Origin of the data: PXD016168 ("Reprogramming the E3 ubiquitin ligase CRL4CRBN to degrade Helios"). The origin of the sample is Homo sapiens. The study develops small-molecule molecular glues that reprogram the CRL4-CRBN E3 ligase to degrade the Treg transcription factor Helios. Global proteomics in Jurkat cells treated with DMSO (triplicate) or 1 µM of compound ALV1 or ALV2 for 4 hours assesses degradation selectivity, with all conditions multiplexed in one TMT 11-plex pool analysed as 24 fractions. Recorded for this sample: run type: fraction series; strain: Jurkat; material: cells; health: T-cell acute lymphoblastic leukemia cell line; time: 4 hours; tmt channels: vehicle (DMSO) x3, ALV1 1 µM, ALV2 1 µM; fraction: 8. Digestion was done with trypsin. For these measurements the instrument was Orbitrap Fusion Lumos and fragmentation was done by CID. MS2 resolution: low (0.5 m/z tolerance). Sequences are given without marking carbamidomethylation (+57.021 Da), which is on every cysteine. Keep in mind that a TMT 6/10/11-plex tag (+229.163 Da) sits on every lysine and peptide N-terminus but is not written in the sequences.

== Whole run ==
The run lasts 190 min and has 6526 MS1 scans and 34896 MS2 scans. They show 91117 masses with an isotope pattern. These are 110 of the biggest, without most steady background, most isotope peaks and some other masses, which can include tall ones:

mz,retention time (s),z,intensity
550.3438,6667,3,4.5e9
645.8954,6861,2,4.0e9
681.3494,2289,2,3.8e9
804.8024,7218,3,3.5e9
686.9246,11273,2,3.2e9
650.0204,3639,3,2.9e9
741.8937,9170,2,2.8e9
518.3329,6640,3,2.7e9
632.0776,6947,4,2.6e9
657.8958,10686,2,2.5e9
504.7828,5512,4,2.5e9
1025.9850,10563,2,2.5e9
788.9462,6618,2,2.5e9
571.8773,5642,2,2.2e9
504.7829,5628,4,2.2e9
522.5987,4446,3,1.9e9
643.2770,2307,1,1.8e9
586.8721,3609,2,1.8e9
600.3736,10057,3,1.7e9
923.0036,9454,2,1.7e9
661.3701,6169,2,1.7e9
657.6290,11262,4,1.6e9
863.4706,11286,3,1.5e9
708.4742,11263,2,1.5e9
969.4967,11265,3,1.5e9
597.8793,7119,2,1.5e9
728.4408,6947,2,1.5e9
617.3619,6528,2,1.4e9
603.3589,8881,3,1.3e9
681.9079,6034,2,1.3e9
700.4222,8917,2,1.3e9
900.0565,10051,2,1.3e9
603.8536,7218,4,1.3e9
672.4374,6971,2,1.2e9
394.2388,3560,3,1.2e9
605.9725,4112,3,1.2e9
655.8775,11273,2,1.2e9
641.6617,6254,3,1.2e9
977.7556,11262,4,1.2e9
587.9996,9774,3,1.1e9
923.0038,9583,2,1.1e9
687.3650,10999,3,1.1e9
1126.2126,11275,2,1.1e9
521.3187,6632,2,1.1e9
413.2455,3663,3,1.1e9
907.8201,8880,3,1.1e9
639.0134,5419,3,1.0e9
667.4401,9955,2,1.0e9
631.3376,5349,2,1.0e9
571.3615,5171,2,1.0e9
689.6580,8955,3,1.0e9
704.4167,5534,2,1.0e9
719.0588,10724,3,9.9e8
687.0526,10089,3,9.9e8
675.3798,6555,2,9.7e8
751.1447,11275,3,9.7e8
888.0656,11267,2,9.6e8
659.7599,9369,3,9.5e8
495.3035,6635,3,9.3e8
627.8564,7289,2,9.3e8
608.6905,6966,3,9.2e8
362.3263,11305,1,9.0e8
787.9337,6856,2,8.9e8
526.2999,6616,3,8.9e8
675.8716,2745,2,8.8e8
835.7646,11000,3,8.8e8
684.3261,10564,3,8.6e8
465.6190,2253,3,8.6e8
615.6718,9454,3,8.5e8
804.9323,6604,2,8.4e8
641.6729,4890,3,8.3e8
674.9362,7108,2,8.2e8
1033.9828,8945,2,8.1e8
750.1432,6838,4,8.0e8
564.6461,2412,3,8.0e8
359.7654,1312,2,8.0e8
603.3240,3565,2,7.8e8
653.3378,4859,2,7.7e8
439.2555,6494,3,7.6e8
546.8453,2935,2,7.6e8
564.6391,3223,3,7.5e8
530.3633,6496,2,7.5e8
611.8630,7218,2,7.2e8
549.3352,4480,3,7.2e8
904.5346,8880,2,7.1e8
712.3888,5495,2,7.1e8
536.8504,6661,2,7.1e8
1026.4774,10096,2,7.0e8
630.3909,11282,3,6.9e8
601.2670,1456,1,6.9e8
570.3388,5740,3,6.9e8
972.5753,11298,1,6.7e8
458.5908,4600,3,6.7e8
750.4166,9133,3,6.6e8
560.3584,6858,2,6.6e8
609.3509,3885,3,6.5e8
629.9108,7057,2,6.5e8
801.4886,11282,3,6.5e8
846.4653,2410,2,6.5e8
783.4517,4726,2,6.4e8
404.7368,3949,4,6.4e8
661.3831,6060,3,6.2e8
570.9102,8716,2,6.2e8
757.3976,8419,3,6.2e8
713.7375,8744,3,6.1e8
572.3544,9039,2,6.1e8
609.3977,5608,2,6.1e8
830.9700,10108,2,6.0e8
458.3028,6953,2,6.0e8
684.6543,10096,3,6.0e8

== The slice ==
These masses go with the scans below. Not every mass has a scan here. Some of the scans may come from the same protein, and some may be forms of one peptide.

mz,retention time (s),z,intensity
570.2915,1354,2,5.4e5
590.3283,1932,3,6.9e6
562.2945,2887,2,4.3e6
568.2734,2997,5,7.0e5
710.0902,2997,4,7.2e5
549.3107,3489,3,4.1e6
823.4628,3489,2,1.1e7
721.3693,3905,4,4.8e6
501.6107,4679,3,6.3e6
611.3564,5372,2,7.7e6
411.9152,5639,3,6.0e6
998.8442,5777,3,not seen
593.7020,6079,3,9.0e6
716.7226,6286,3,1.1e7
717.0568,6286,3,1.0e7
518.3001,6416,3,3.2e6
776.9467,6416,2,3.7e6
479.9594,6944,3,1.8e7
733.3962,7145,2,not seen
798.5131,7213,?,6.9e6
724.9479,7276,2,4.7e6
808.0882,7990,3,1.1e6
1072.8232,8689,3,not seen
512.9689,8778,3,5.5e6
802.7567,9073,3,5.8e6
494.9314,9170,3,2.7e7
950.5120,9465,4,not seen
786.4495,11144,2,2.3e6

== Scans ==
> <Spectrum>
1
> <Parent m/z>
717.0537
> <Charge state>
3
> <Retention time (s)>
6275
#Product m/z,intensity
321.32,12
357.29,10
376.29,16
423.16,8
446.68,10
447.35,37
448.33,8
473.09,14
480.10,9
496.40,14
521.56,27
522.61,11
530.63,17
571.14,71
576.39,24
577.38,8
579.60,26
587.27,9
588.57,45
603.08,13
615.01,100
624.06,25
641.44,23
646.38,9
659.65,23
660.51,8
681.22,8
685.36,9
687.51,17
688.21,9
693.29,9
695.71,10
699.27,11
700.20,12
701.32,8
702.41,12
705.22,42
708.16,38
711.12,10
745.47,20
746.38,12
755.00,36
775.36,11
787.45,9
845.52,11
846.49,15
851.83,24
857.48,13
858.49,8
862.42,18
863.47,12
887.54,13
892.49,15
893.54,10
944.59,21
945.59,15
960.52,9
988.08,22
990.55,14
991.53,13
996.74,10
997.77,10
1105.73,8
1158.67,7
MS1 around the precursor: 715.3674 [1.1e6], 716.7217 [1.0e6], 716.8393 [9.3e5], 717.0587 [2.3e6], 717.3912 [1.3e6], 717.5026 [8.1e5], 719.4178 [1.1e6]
Possible sequences:
1. SSPLMFVN[Deamidated]VSGSHEAK - less likely, 30%
2. another sequence or form - more likely than not, 70%
Fragment ions:
  357.29 y(4)²⁺
  376.29 y(1)
  447.35 y(2)
  448.33 y(2) M+1
  576.39 y(3)
  577.38 y(3) M+1
  711.12 parent-H2O³⁺
  745.47 b(5)
  746.38 b(5) M+1
  787.45 b(13)²⁺
  857.48 y(6)
  858.49 y(6) M+1
  887.54 b(15)²⁺
  892.49 b(6)
  893.54 b(6) M+1
  944.59 y(7)
  945.59 y(7) M+1
  1158.67 y(9)

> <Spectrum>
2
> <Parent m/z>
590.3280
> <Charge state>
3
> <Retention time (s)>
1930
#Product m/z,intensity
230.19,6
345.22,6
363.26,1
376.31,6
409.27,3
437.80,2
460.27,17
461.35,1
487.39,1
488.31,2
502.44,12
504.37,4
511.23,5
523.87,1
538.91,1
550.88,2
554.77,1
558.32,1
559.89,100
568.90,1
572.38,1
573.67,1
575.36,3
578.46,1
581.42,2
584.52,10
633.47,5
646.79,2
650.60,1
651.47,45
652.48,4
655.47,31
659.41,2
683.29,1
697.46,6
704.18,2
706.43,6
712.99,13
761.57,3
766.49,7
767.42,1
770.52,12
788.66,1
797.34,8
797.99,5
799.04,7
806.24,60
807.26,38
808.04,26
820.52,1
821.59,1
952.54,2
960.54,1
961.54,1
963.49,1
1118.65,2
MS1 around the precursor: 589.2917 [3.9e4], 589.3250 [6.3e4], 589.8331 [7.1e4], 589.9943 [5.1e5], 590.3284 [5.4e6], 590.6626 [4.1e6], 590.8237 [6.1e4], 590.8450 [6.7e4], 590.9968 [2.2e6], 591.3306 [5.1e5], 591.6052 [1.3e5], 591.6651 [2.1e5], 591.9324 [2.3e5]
Possible sequences:
1. DDKGEDFQK - almost certain, 99%
Fragment ions:
  345.22 b(1)
  376.31 y(1)
  409.27 b(3)²⁺
  437.80 b(4)²⁺
  460.27 b(2)
  461.35 b(2) M+1
  502.44 b(5)²⁺
  504.37 y(2)
  559.89 b(6)²⁺
  584.52 parent-H2O³⁺
  651.47 y(3)
  652.48 y(3) M+1
  655.47 y(7)²⁺
  697.46 b(8)²⁺
  712.99 y(8)²⁺
  766.49 y(4)
  767.42 y(4) M+1
  952.54 y(6)
  1118.65 b(6)

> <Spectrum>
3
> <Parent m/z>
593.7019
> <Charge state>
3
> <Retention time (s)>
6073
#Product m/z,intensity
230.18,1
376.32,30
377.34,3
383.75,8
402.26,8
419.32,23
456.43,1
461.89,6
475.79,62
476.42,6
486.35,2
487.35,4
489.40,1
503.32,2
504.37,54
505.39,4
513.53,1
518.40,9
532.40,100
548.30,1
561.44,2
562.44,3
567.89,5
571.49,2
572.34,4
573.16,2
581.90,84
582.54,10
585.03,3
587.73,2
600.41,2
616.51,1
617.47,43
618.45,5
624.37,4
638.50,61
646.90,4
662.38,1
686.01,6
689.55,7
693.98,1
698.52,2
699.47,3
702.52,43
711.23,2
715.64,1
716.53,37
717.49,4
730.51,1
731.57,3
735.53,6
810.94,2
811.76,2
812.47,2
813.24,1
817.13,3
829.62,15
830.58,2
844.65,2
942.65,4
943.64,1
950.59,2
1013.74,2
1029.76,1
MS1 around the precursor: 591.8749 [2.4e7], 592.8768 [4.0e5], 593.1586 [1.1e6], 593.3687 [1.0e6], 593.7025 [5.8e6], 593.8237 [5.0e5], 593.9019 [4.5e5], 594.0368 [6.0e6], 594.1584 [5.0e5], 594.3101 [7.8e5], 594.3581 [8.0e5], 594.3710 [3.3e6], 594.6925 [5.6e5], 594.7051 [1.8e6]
Possible sequences:
1. GDVHQALIVLQK - almost certain, 99%
Fragment ions:
  376.32 y(1)
  377.34 y(1) M+1
  383.75 b(5)²⁺
  402.26 b(2)
  419.32 b(6)²⁺
  475.79 b(7)²⁺
  486.35 y(2)-H2O
  487.35 y(2)-NH3
  504.37 y(2)
  505.39 y(2) M+1
  532.40 b(8)²⁺
  571.49 y(8)²⁺
  581.90 b(9)²⁺
  600.41 y(3)-NH3
  617.47 y(3)
  618.45 y(3) M+1
  638.50 b(10)²⁺ or b(4)
  689.55 y(10)²⁺
  699.47 y(4)-NH3
  702.52 b(11)²⁺
  716.53 y(4)
  717.49 y(4) M+1
  829.62 y(5)
  830.58 y(5) M+1
  942.65 y(6)
  943.64 y(6) M+1
  950.59 b(7)
  1013.74 y(7)

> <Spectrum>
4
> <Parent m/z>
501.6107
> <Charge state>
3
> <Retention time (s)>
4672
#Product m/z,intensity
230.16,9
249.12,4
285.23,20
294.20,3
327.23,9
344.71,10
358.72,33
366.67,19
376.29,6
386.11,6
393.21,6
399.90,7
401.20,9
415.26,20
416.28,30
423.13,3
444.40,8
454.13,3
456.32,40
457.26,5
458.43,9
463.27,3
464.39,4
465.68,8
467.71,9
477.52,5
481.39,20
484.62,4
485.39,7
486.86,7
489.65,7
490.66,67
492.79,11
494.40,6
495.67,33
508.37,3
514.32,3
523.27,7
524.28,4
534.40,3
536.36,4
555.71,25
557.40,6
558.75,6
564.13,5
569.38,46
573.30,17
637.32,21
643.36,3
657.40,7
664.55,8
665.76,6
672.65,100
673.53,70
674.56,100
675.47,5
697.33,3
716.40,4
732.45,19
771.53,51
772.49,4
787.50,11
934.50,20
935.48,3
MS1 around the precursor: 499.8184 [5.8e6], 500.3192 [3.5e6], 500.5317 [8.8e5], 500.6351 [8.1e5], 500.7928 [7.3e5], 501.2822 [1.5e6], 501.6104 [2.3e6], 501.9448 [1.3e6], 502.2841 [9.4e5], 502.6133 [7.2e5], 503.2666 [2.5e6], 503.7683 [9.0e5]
Possible sequences:
1. SHDFLTDAIVR - almost certain, 99%
Fragment ions:
  285.23 b(3)²⁺
  358.72 b(4)²⁺
  415.26 b(5)²⁺
  458.43 y(4)
  465.68 b(6)²⁺
  467.71 y(8)²⁺
  495.67 parent-H2O³⁺
  523.27 b(7)²⁺
  569.38 b(3)
  573.30 y(5)
  674.56 y(6)
  675.47 y(6) M+1
  716.40 b(4)
  787.50 y(7)
  934.50 y(8)
  935.48 y(8) M+1

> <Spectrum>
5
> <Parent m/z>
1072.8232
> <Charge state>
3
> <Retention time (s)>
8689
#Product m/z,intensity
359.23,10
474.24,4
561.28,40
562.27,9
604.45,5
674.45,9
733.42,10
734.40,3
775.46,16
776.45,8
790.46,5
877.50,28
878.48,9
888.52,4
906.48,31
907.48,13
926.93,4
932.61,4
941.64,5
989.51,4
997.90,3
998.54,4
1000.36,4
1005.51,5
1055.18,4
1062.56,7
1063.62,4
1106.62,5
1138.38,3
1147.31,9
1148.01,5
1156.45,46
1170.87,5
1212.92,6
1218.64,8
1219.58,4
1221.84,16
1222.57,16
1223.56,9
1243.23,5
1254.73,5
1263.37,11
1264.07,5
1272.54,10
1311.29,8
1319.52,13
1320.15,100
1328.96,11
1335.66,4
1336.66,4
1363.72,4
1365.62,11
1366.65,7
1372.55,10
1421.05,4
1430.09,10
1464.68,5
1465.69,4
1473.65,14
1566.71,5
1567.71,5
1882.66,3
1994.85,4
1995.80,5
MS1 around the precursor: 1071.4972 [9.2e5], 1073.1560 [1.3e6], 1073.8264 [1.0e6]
Possible sequences:
1. SSSLEGSPDEFSNGEELCGVMTISDSPR - almost certain, 99%
Fragment ions:
  359.23 y(3)
  474.24 y(4)
  561.28 y(5)
  562.27 y(5) M+1
  604.45 b(4)
  674.45 y(6)
  733.42 b(5)
  734.40 b(5) M+1
  775.46 y(7)
  776.45 y(7) M+1
  790.46 b(6)
  877.50 b(7)
  878.48 b(7) M+1
  888.52 y(8)-H2O
  906.48 y(8)
  907.48 y(8) M+1
  932.61 b(16)-H2O²⁺
  941.64 b(16)²⁺
  997.90 b(17)²⁺
  1005.51 y(9)
  1062.56 y(10)
  1063.62 y(10) M+1
  1106.62 b(19)²⁺
  1147.31 b(20)-H2O²⁺
  1156.45 b(20)²⁺
  1218.64 b(10)
  1219.58 b(10) M+1
  1221.84 b(21)²⁺
  1222.57 y(11)
  1223.56 y(11) M+1
  1263.37 b(22)-H2O²⁺
  1272.54 b(22)²⁺
  1319.52 b(23)-H2O²⁺
  1328.96 b(23)²⁺
  1335.66 y(12)
  1336.66 y(12) M+1
  1365.62 b(11)
  1366.65 b(11) M+1
  1372.55 b(24)²⁺
  1430.09 b(25)²⁺
  1464.68 y(13)
  1465.69 y(13) M+1
  1566.71 b(13)
  1567.71 b(13) M+1
  1994.85 b(17)
  1995.80 b(17) M+1

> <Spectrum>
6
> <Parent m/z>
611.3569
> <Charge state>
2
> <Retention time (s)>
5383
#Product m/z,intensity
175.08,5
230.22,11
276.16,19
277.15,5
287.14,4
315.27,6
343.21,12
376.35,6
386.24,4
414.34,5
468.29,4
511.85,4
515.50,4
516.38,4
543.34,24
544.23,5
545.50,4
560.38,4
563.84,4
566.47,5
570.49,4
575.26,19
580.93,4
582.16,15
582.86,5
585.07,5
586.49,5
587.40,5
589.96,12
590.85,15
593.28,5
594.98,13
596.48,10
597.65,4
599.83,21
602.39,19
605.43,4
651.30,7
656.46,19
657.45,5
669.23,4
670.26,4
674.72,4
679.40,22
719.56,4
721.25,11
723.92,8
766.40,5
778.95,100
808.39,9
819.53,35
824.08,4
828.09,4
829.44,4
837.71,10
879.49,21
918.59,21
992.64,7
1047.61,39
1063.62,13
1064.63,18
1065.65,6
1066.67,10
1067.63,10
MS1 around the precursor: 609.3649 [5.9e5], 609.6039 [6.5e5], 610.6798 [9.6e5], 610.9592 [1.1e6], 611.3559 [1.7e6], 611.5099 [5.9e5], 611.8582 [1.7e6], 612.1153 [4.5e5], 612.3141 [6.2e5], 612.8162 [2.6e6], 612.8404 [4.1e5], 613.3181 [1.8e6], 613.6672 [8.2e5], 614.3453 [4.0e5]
Possible sequences:
1. LAELYVER - almost certain, 99%
Fragment ions:
  175.08 y(1)
  287.14 y(2)-NH3
  315.27 a(1)
  343.21 b(1)
  414.34 b(2)
  515.50 a(3)
  543.34 b(3)
  544.23 b(3) M+1
  602.39 parent-H2O²⁺
  656.46 b(4)
  657.45 b(4) M+1
  679.40 y(5)
  808.39 y(6)
  819.53 b(5)
  879.49 y(7)
  918.59 b(6)
  1047.61 b(7)

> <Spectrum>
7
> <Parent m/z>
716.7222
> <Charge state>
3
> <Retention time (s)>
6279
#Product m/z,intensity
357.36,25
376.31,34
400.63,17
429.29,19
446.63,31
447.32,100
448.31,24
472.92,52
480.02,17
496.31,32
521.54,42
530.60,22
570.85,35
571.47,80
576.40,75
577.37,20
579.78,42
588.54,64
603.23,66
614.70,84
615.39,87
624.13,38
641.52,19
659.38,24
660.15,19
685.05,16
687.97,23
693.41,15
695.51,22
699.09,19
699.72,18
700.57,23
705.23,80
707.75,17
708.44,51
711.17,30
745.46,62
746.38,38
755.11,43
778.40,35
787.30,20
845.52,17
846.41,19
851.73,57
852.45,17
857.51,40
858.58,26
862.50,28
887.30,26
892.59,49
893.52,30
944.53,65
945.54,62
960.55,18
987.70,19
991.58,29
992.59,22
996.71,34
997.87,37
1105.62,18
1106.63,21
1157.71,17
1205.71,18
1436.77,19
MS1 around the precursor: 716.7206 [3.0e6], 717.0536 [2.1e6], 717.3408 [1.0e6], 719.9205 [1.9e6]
Possible sequences:
1. SSPLMFVNVSGSHEAK - almost certain, 99%
Fragment ions:
  357.36 y(4)²⁺
  376.31 y(1)
  429.29 y(6)²⁺ or y(2)-H2O
  447.32 y(2)
  448.31 y(2) M+1
  472.92 y(7)²⁺
  576.40 y(3)
  577.37 y(3) M+1
  579.78 y(9)²⁺
  603.23 b(9)²⁺
  693.41 y(11)-H2O²⁺
  695.51 y(4)-H2O
  745.46 b(5)
  746.38 b(5) M+1
  787.30 b(13)²⁺
  851.73 b(14)²⁺
  857.51 y(6)
  858.58 y(6) M+1
  887.30 b(15)²⁺
  892.59 b(6)
  893.52 b(6) M+1
  944.53 y(7)
  991.58 b(7)
  992.59 b(7) M+1
  1105.62 b(8)
  1157.71 y(9)

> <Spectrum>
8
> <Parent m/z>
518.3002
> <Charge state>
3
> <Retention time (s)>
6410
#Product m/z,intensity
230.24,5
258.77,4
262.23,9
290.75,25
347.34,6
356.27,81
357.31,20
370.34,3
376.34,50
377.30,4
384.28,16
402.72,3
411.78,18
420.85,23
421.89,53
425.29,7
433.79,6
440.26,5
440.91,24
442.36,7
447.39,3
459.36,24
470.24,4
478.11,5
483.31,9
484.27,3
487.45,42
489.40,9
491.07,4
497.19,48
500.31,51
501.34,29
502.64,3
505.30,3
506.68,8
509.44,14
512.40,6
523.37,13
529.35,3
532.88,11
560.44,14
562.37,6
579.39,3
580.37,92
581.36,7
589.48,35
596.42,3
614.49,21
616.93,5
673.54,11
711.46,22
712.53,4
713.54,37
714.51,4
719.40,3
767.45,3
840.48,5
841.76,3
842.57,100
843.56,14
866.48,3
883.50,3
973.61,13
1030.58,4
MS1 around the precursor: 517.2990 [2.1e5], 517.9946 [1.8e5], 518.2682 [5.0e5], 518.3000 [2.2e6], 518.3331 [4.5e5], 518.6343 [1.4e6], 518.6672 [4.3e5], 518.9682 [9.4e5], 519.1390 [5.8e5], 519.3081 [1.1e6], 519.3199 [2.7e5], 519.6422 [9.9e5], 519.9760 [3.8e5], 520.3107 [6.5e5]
Possible sequences:
1. VLTAVEMGM[Oxidation]K - almost certain, 99%
Fragment ions:
  262.23 y(2)²⁺
  290.75 y(3)²⁺
  356.27 y(4)²⁺
  376.34 y(1)
  377.30 y(1) M+1
  411.78 y(5)-H2O²⁺
  420.85 y(5)²⁺
  421.89 b(6)²⁺
  442.36 b(2)
  470.24 y(6)²⁺
  487.45 b(7)²⁺
  523.37 y(2)
  562.37 y(3)-H2O
  580.37 y(3)
  581.36 y(3) M+1
  589.48 b(9)²⁺
  596.42 b(4)-H2O
  614.49 b(4)
  711.46 y(4)
  712.53 y(4) M+1
  713.54 b(5)
  714.51 b(5) M+1
  840.48 y(5)
  842.57 b(6)
  843.56 b(6) M+1
  973.61 b(7)
  1030.58 b(8)

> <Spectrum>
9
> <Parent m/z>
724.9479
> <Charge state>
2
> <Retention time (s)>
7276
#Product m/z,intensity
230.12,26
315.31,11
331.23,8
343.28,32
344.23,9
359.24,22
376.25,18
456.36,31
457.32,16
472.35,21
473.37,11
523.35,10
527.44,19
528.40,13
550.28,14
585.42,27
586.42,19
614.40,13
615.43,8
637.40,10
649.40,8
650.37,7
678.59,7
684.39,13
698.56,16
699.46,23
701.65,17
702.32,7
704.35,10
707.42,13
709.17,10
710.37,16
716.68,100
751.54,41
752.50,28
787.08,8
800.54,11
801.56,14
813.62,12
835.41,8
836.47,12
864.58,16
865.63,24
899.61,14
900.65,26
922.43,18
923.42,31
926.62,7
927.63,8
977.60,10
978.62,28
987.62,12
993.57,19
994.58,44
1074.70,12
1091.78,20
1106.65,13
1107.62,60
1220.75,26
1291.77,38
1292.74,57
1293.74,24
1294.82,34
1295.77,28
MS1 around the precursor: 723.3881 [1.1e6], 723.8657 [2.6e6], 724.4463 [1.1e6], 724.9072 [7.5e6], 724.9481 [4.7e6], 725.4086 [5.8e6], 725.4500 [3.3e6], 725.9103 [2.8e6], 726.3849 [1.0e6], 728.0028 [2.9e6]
Possible sequences:
1. EILINNFK - almost certain, 99%
Fragment ions:
  331.23 a(1)
  359.24 b(1)
  376.25 y(1)
  472.35 b(2)
  523.35 y(2)
  585.42 b(3)
  637.40 y(3)
  698.56 b(4)
  751.54 y(4)
  864.58 y(5)
  926.62 b(6)
  977.60 y(6)

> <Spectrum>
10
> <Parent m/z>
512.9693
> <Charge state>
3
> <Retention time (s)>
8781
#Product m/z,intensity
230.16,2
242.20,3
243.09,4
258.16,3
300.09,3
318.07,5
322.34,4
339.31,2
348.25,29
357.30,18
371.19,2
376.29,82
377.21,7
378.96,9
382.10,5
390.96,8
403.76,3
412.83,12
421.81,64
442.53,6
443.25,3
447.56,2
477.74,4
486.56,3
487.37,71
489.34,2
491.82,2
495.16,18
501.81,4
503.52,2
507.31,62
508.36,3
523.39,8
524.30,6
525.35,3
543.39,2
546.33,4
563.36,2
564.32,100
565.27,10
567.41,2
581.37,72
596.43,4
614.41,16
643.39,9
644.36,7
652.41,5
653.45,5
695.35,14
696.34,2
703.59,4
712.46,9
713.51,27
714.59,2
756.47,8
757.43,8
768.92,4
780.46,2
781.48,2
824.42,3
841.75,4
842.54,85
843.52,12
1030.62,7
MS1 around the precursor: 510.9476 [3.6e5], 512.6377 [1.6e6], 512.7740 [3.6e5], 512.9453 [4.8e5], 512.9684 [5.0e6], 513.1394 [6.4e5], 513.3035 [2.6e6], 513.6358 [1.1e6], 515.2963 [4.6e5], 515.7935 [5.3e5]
Against scan 8, this peptide measures about 15.99 Da lighter. Recurring here: that scan's b(4), b(5), b(6), b(6)²⁺, b(7)²⁺, b(8) and y(1). Shifted by that mass, divided by the ion's charge: scan 8's b(9)²⁺ to 581.37, y(2) to 507.31, y(3) to 564.32, y(4) to 695.35, y(5) to 824.42.
Possible sequences:
1. VLTAVEMGMK - almost certain, 99%
Fragment ions:
  348.25 b(5)-H2O²⁺ or y(4)²⁺
  357.30 b(5)²⁺
  376.29 y(1)
  377.21 y(1) M+1
  412.83 y(5)²⁺ or b(6)-H2O²⁺
  421.81 b(6)²⁺
  487.37 b(7)²⁺
  507.31 y(2)
  508.36 y(2) M+1
  543.39 b(3)
  546.33 y(3)-H2O
  564.32 y(3)
  565.27 y(3) M+1
  581.37 b(9)²⁺
  614.41 b(4)
  695.35 y(4)
  696.34 y(4) M+1
  713.51 b(5)
  714.59 b(5) M+1
  824.42 y(5)
  842.54 b(6)
  843.52 b(6) M+1
  1030.62 b(8)

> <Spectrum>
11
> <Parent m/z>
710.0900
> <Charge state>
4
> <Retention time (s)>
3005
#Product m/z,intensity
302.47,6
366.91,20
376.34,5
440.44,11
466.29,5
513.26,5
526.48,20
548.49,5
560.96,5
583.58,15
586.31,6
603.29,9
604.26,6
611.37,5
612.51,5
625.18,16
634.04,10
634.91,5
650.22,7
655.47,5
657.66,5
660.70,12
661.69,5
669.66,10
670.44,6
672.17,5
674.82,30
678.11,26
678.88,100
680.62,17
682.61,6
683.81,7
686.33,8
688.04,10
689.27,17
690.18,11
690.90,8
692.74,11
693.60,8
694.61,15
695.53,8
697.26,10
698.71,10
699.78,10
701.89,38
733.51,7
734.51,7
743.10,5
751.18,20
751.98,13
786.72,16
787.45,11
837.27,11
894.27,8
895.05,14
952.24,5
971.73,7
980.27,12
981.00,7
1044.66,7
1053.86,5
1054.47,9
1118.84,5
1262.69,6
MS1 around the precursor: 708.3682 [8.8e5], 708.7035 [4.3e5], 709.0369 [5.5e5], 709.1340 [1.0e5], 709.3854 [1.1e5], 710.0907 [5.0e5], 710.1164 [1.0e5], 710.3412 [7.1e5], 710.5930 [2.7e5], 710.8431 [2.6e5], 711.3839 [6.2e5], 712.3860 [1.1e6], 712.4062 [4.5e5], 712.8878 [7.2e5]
Possible sequences:
1. HVHEFGDNTAGCTSAGPHFNPLSR - almost certain, 98%
Fragment ions:
  366.91 b(4)²⁺
  440.44 b(5)²⁺
  466.29 b(2)
  526.48 b(7)²⁺
  548.49 y(10)²⁺
  583.58 b(8)²⁺
  586.31 y(5)
  603.29 b(3)
  634.04 b(9)²⁺ or y(12)-NH3²⁺
  669.66 b(10)²⁺
  733.51 y(6)
  751.18 y(14)²⁺
  786.72 y(15)²⁺
  837.27 y(16)²⁺
  894.27 y(17)²⁺
  980.27 y(19)²⁺

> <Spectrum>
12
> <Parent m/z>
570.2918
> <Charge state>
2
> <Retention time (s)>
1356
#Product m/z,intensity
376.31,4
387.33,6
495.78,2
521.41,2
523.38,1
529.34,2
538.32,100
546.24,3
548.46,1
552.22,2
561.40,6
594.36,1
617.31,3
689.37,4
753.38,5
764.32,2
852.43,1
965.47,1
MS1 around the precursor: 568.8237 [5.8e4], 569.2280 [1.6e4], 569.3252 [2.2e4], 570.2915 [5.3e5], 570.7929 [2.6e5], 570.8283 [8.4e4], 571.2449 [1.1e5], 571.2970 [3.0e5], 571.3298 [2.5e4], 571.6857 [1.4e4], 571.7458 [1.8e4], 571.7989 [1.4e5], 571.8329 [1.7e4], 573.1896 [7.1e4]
Possible sequences:
1. TCM[Oxidation]DVLR - highly likely, 90%
Fragment ions:
  387.33 y(3)
  561.40 parent-H2O²⁺
  753.38 b(4)
  852.43 b(5)
  965.47 b(6)

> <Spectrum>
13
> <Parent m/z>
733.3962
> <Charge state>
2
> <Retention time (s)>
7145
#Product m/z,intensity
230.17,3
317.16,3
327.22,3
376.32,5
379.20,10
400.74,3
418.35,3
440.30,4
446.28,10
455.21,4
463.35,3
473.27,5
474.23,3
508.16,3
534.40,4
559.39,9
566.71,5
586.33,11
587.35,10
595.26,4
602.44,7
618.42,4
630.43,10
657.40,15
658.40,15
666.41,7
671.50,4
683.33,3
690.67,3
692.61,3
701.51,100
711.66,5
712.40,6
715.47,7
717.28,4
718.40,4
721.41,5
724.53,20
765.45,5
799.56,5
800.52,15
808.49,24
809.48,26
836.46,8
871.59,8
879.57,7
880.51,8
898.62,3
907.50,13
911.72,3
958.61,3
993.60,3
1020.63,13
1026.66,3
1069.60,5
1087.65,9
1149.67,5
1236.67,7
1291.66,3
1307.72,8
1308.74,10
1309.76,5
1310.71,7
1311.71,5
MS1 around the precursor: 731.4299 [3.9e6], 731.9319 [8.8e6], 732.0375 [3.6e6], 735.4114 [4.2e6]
Possible sequences:
1. SELAAVASEFGR - almost certain, 99%
Fragment ions:
  317.16 b(1)
  379.20 y(3)
  418.35 a(2)
  446.28 b(2)
  508.16 y(4)
  559.39 b(3)
  595.26 y(5)
  602.44 a(4)
  630.43 b(4)
  666.41 y(6)
  701.51 b(5)
  724.53 parent-H2O²⁺
  765.45 y(7)
  800.52 b(6)
  836.46 y(8)
  871.59 b(7)
  907.50 y(9)
  958.61 b(8)
  1020.63 y(10)
  1069.60 b(9)-H2O
  1087.65 b(9)
  1149.67 y(11)
  1291.66 b(11)

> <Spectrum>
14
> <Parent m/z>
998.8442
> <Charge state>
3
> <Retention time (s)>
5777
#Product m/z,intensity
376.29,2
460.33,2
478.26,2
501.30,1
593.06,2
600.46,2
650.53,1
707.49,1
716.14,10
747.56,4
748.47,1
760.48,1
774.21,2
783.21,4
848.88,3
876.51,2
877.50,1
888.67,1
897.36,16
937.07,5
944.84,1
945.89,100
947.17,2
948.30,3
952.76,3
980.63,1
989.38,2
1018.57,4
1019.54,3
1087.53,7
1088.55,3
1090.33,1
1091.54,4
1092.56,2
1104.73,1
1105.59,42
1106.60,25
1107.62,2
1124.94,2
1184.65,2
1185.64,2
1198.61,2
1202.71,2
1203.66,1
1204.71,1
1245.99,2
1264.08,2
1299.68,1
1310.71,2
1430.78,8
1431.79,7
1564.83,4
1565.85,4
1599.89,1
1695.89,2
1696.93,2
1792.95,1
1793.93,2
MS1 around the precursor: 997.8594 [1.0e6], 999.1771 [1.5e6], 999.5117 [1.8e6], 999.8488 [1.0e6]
Possible sequences:
1. SLAVCEESPPPPAPEISQENQEK - almost certain, 99%
Fragment ions:
  600.46 b(4)
  716.14 y(10)²⁺
  760.48 b(5)
  783.21 b(13)²⁺
  897.36 y(14)²⁺
  945.89 y(15)²⁺
  952.76 b(16)²⁺
  1018.57 b(7)
  1019.54 b(7) M+1
  1087.53 b(8)-H2O
  1088.55 b(8)-H2O M+1
  1091.54 y(7)
  1092.56 y(7) M+1
  1105.59 b(8)
  1106.60 b(8) M+1
  1124.94 b(19)²⁺
  1184.65 b(9)-H2O
  1185.64 b(9)-H2O M+1
  1245.99 b(21)²⁺
  1430.78 y(10)
  1431.79 y(10) M+1
  1564.83 b(13)
  1565.85 b(13) M+1
  1695.89 y(13)
  1696.93 y(13) M+1
  1792.95 y(14)

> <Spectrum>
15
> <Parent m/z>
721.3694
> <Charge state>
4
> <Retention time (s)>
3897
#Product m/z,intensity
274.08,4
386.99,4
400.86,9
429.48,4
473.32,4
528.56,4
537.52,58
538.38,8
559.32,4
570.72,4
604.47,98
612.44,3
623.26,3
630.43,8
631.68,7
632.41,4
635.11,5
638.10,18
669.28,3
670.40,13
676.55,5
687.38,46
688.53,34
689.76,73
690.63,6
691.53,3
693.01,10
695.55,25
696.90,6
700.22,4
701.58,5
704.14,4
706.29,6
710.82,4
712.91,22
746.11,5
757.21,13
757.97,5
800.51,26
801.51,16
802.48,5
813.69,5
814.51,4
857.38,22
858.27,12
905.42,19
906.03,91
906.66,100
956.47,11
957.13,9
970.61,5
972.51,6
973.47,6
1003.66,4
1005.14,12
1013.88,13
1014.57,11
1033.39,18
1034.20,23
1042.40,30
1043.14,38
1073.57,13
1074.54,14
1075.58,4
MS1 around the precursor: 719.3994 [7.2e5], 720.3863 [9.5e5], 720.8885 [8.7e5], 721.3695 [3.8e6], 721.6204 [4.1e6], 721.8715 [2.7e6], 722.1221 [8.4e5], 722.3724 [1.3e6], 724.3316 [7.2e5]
Possible sequences: unassigned

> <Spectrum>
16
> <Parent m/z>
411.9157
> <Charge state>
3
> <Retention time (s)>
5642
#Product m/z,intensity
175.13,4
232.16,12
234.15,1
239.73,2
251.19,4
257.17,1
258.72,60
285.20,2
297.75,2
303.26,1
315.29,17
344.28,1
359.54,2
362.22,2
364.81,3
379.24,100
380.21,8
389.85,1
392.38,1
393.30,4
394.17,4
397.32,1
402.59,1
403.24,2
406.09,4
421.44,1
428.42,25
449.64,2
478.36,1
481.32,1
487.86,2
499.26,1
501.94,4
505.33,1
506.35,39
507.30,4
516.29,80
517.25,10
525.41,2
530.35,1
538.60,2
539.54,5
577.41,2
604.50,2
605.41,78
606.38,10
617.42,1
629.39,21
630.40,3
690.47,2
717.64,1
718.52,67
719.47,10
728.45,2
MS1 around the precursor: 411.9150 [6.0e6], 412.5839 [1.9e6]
Possible sequences:
1. YIVLHFGR - almost certain, 99%
Fragment ions:
  175.13 y(1)
  232.16 y(2)
  258.72 y(4)²⁺
  315.29 y(5)²⁺
  362.22 y(3)-NH3
  364.81 y(6)²⁺
  379.24 y(3)
  380.21 y(3) M+1
  393.30 b(1)
  428.42 b(5)²⁺
  501.94 b(6)²⁺
  506.35 b(2)
  507.30 b(2) M+1
  516.29 y(4)
  517.25 y(4) M+1
  605.41 b(3)
  606.38 b(3) M+1
  629.39 y(5)
  630.40 y(5) M+1
  718.52 b(4)
  719.47 b(4) M+1

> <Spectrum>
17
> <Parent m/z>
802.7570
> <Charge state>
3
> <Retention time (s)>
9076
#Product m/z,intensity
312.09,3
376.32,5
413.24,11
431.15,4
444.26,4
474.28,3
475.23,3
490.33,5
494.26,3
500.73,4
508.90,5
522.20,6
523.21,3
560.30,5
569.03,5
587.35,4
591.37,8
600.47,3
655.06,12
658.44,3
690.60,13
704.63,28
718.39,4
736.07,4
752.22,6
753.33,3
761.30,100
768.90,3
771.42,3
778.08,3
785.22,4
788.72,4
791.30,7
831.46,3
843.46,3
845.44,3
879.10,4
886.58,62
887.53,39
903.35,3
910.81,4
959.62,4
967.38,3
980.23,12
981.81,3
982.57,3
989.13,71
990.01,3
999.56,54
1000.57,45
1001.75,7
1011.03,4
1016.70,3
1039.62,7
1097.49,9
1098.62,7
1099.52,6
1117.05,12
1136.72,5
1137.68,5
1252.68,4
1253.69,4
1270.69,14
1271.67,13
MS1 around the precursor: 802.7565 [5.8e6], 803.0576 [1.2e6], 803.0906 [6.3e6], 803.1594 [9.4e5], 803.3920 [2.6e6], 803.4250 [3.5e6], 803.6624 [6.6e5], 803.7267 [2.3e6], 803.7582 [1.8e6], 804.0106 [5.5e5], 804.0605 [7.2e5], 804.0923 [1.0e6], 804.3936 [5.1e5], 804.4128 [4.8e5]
Possible sequences:
1. VDLTLDPDTAHPALMLSPDR - almost certain, 99%
Fragment ions:
  444.26 b(2)
  474.28 y(4)
  569.03 y(10)²⁺
  587.35 y(5)
  655.06 y(12)²⁺
  658.44 b(4)
  704.63 b(11)²⁺
  718.39 y(6)
  761.30 y(14)²⁺
  771.42 b(5)
  831.46 y(7)
  886.58 b(6)
  887.53 b(6) M+1
  999.56 y(9)
  1039.62 y(19)²⁺
  1117.05 b(19)²⁺
  1136.72 y(10)
  1270.69 b(10)
  1271.67 b(10) M+1

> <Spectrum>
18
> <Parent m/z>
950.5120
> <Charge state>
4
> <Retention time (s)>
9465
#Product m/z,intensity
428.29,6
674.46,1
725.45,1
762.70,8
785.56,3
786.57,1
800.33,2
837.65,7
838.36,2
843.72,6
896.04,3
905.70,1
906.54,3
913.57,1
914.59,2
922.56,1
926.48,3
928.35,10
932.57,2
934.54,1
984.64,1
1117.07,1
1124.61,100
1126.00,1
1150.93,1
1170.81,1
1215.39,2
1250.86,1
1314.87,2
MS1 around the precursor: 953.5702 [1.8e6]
Possible sequences:
1. TVMIPGPQLKPEEEYEEAQGEAQKPQLA isolated at M+1 - highly likely, 90%
Fragment ions:
  428.29 y(4)
  674.46 b(4)
  762.70 b(10)²⁺
  785.56 y(5)
  786.57 y(5) M+1
  896.04 y(14)²⁺
  913.57 y(6)
  984.64 y(7)
  1124.61 b(24)³⁺
  1215.39 b(17)²⁺
  1314.87 b(19)²⁺

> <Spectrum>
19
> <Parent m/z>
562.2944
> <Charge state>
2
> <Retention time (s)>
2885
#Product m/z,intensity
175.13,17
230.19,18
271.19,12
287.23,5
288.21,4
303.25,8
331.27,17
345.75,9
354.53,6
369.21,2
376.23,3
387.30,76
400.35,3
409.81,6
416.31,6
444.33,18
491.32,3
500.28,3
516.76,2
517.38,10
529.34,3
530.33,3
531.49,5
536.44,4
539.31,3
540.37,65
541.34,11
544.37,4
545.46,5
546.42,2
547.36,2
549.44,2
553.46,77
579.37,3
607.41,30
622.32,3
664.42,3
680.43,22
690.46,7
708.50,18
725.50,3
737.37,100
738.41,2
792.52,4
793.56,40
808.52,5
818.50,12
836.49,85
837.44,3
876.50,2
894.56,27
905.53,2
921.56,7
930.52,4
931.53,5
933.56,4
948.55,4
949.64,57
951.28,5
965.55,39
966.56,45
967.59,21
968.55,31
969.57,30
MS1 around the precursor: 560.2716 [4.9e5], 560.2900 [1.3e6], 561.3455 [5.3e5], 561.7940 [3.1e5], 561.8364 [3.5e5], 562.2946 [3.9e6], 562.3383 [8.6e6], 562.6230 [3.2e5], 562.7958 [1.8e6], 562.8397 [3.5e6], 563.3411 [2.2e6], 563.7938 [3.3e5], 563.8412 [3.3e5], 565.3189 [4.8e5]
Compared with scan 12, this peptide measures about 15.99 Da lighter. Recurring here: scan 12's y(3). Shifted by that mass: that scan's b(4) to 737.37, b(5) to 836.49, b(6) to 949.64.
Possible sequences:
1. TCMDVLR - almost certain, 99%
Fragment ions:
  175.13 y(1)
  271.19 y(2)-NH3
  288.21 y(2)
  303.25 a(1)
  331.27 b(1)
  387.30 y(3)
  491.32 b(2)
  553.46 parent-H2O²⁺
  622.32 b(3)
  737.37 b(4)
  738.41 b(4) M+1
  793.56 y(6)
  818.50 b(5)-H2O
  836.49 b(5)
  837.44 b(5) M+1
  921.56 a(6)
  931.53 b(6)-H2O
  949.64 b(6)

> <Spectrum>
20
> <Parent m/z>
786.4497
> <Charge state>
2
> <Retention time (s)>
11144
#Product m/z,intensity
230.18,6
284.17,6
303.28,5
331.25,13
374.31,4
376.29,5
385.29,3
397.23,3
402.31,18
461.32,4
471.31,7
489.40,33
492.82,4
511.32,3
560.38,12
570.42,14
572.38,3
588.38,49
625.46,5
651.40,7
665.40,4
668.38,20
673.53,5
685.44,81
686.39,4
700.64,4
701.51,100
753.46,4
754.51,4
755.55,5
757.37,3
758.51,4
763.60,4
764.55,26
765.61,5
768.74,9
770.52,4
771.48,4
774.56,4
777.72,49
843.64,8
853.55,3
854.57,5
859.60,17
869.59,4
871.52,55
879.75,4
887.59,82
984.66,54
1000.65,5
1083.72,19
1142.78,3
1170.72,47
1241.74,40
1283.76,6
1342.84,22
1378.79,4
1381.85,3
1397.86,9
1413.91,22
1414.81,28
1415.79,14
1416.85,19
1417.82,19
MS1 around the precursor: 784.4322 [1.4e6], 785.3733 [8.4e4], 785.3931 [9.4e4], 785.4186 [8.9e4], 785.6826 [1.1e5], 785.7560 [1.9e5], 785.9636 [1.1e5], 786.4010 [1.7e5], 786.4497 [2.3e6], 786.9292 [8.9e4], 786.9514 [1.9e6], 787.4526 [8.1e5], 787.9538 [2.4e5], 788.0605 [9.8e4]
Possible sequences:
1. TASVLWPWINR - almost certain, 99%
Fragment ions:
  303.28 a(1)
  331.25 b(1)
  374.31 a(2)
  402.31 y(3) or b(2)
  461.32 a(3)
  471.31 b(3)-H2O
  489.40 b(3)
  492.82 y(7)²⁺
  560.38 a(4)
  570.42 b(4)-H2O or y(4)-H2O
  588.38 y(4) or b(4)
  668.38 y(5)-NH3
  673.53 a(5)
  685.44 y(5)
  686.39 y(5) M+1
  701.51 b(5)
  777.72 parent-H2O²⁺
  853.55 y(6)-H2O
  854.57 y(6)-NH3
  859.60 a(6)
  869.59 b(6)-H2O
  871.52 y(6)
  887.59 b(6)
  984.66 y(7) or b(7)
  1083.72 y(8)
  1142.78 a(8)
  1170.72 y(9)
  1241.74 y(10)
  1283.76 b(9)
  1397.86 b(10)

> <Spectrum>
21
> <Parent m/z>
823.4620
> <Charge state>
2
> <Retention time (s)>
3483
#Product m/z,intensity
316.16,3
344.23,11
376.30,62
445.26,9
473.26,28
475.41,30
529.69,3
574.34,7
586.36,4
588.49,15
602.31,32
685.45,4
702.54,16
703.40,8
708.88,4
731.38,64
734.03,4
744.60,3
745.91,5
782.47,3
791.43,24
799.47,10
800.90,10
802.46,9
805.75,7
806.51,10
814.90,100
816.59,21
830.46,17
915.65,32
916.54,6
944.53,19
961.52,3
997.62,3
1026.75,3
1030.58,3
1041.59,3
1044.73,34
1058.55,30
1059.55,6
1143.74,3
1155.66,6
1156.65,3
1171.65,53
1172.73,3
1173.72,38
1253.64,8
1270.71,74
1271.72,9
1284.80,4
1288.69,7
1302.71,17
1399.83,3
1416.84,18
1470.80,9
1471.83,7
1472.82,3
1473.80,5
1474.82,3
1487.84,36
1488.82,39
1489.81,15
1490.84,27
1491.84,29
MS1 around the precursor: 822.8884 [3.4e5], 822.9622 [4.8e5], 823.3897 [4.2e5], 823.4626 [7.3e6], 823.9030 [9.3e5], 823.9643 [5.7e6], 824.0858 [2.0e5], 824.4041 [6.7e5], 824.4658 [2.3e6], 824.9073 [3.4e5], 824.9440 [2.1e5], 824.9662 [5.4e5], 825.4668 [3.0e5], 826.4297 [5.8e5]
Possible sequences:
1. NEEEVNNLVK - almost certain, 99%
Fragment ions:
  316.16 a(1)
  344.23 b(1)
  376.30 y(1)
  445.26 a(2)
  473.26 b(2)
  475.41 y(2)
  574.34 a(3)
  588.49 y(3)
  602.31 b(3)
  685.45 y(4)-NH3
  702.54 y(4)
  731.38 b(4)
  799.47 y(5)-NH3
  802.46 a(5)
  814.90 parent-H2O²⁺
  816.59 y(5)
  830.46 b(5)
  915.65 y(6)
  944.53 b(6)
  1026.75 y(7)-H2O
  1030.58 a(7)
  1041.59 b(7)-NH3
  1044.73 y(7)
  1058.55 b(7)
  1059.55 b(7) M+1
  1155.66 y(8)-H2O
  1171.65 b(8)
  1172.73 b(8) M+1
  1173.72 y(8)
  1253.64 b(9)-NH3
  1270.71 b(9)
  1271.72 b(9) M+1
  1284.80 y(9)-H2O
  1302.71 y(9)

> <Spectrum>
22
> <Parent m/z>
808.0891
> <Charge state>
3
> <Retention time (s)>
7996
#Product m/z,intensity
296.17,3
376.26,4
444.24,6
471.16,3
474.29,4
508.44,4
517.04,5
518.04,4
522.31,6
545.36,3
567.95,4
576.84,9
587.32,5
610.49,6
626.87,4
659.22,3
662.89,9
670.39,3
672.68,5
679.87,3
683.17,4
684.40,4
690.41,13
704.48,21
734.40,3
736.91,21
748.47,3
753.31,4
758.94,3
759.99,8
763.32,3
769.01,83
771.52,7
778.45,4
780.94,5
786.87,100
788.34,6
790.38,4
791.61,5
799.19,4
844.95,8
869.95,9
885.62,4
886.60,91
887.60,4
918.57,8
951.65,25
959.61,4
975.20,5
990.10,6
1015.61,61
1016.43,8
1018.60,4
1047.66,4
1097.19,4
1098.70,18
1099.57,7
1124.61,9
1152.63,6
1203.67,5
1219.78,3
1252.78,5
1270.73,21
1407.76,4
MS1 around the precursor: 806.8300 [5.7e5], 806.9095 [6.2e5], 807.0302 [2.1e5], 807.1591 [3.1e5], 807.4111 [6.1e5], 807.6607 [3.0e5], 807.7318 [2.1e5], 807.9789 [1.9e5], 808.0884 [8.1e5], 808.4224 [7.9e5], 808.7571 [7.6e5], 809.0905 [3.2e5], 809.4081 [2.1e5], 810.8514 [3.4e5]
Against scan 17, the neutral mass is about 16.00 Da heavier. The peaks in common include that scan's b(2), b(5), b(6), b(10), b(11)²⁺, y(4) and y(5). Moved by the same mass, divided by the ion's charge: that scan's b(19)²⁺ to 1124.61, y(6) to 734.40, y(9) to 1015.61, y(10) to 1152.63, y(10)²⁺ to 576.84.
Possible sequences:
1. VDLTLDPDTAHPALM[Oxidation]LSPDR - almost certain, 99%
Fragment ions:
  444.24 b(2)
  474.29 y(4)
  508.44 y(9)²⁺
  576.84 y(10)²⁺
  587.32 y(5)
  626.87 b(10)-H2O²⁺
  662.89 y(12)²⁺
  704.48 b(11)²⁺
  734.40 y(6)
  769.01 y(14)²⁺
  771.52 b(5)
  844.95 b(14)²⁺
  886.60 b(6)
  887.60 b(6) M+1
  918.57 y(8)
  975.20 b(16)²⁺
  990.10 y(18)²⁺
  1015.61 y(9)
  1016.43 y(9) M+1
  1018.60 b(17)²⁺
  1047.66 y(19)²⁺
  1098.70 b(8)
  1099.57 b(8) M+1
  1124.61 b(19)²⁺
  1152.63 y(10)
  1270.73 b(10)
  1407.76 b(11)

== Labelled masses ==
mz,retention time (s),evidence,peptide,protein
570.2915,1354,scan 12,TCM[Oxidation]DVLR,KIF23
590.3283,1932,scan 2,DDKGEDFQK,R3HDM1
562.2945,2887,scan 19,TCMDVLR,KIF23
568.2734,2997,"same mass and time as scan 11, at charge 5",HVHEFGDNTAGCTSAGPHFNPLSR,SOD1
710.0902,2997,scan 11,HVHEFGDNTAGCTSAGPHFNPLSR,SOD1
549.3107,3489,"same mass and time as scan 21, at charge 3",NEEEVNNLVK,PECR
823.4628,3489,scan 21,NEEEVNNLVK,PECR
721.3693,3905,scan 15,not assigned,-
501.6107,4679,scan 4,SHDFLTDAIVR,TRIM41
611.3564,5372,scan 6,LAELYVER,ATR
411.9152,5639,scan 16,YIVLHFGR,ATR
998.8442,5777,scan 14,SLAVCEESPPPPAPEISQENQEK,R3HDM1
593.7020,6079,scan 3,GDVHQALIVLQK,ATR
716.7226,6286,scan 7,SSPLMFVNVSGSHEAK,ATR
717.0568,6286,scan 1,SSPLMFVN[Deamidated]VSGSHEAK (only a guess),"ATR, if the peptide is right"
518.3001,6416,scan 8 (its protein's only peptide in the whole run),VLTAVEMGM[Oxidation]K,RIOK2 (rests on one peptide)
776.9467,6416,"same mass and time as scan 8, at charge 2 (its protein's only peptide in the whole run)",VLTAVEMGM[Oxidation]K,RIOK2 (rests on one peptide)
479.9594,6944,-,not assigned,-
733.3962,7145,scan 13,SELAAVASEFGR,TRIM41
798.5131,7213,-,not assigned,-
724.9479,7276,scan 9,EILINNFK,ATR
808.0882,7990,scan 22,VDLTLDPDTAHPALM[Oxidation]LSPDR,TRIM41
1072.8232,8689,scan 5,SSSLEGSPDEFSNGEELCGVMTISDSPR,CASP8
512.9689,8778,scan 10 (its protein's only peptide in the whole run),VLTAVEMGMK,RIOK2 (rests on one peptide)
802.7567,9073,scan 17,VDLTLDPDTAHPALMLSPDR,TRIM41
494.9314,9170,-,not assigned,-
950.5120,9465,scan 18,TVMIPGPQLKPEEEYEEAQGEAQKPQLA isolated at M+1,MRPL45
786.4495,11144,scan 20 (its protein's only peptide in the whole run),TASVLWPWINR,IRAK1 (rests on one peptide)

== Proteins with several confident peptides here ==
- Scans 2 and 14: 2 peptides of R3H domain-containing protein 1 (R3HDM1, Q15032). These scans cover residues 81-103 and 244-252 of its 1099 residues.
- Scans 3, 6, 7, 9 and 16: 5 peptides of Serine/threonine-protein kinase ATR (ATR, Q13535). These scans cover residues 78-93, 1027-1034, 1952-1959, 1967-1978 and 2067-2074 of its 2644 residues. Scan 1 may belong here too.
- Scans 4, 13, 17 and 22: 3 peptides of E3 ubiquitin-protein ligase TRIM41 (TRIM41, Q8WV44). These scans cover residues 308-319, 409-419 and 431-450 of its 630 residues.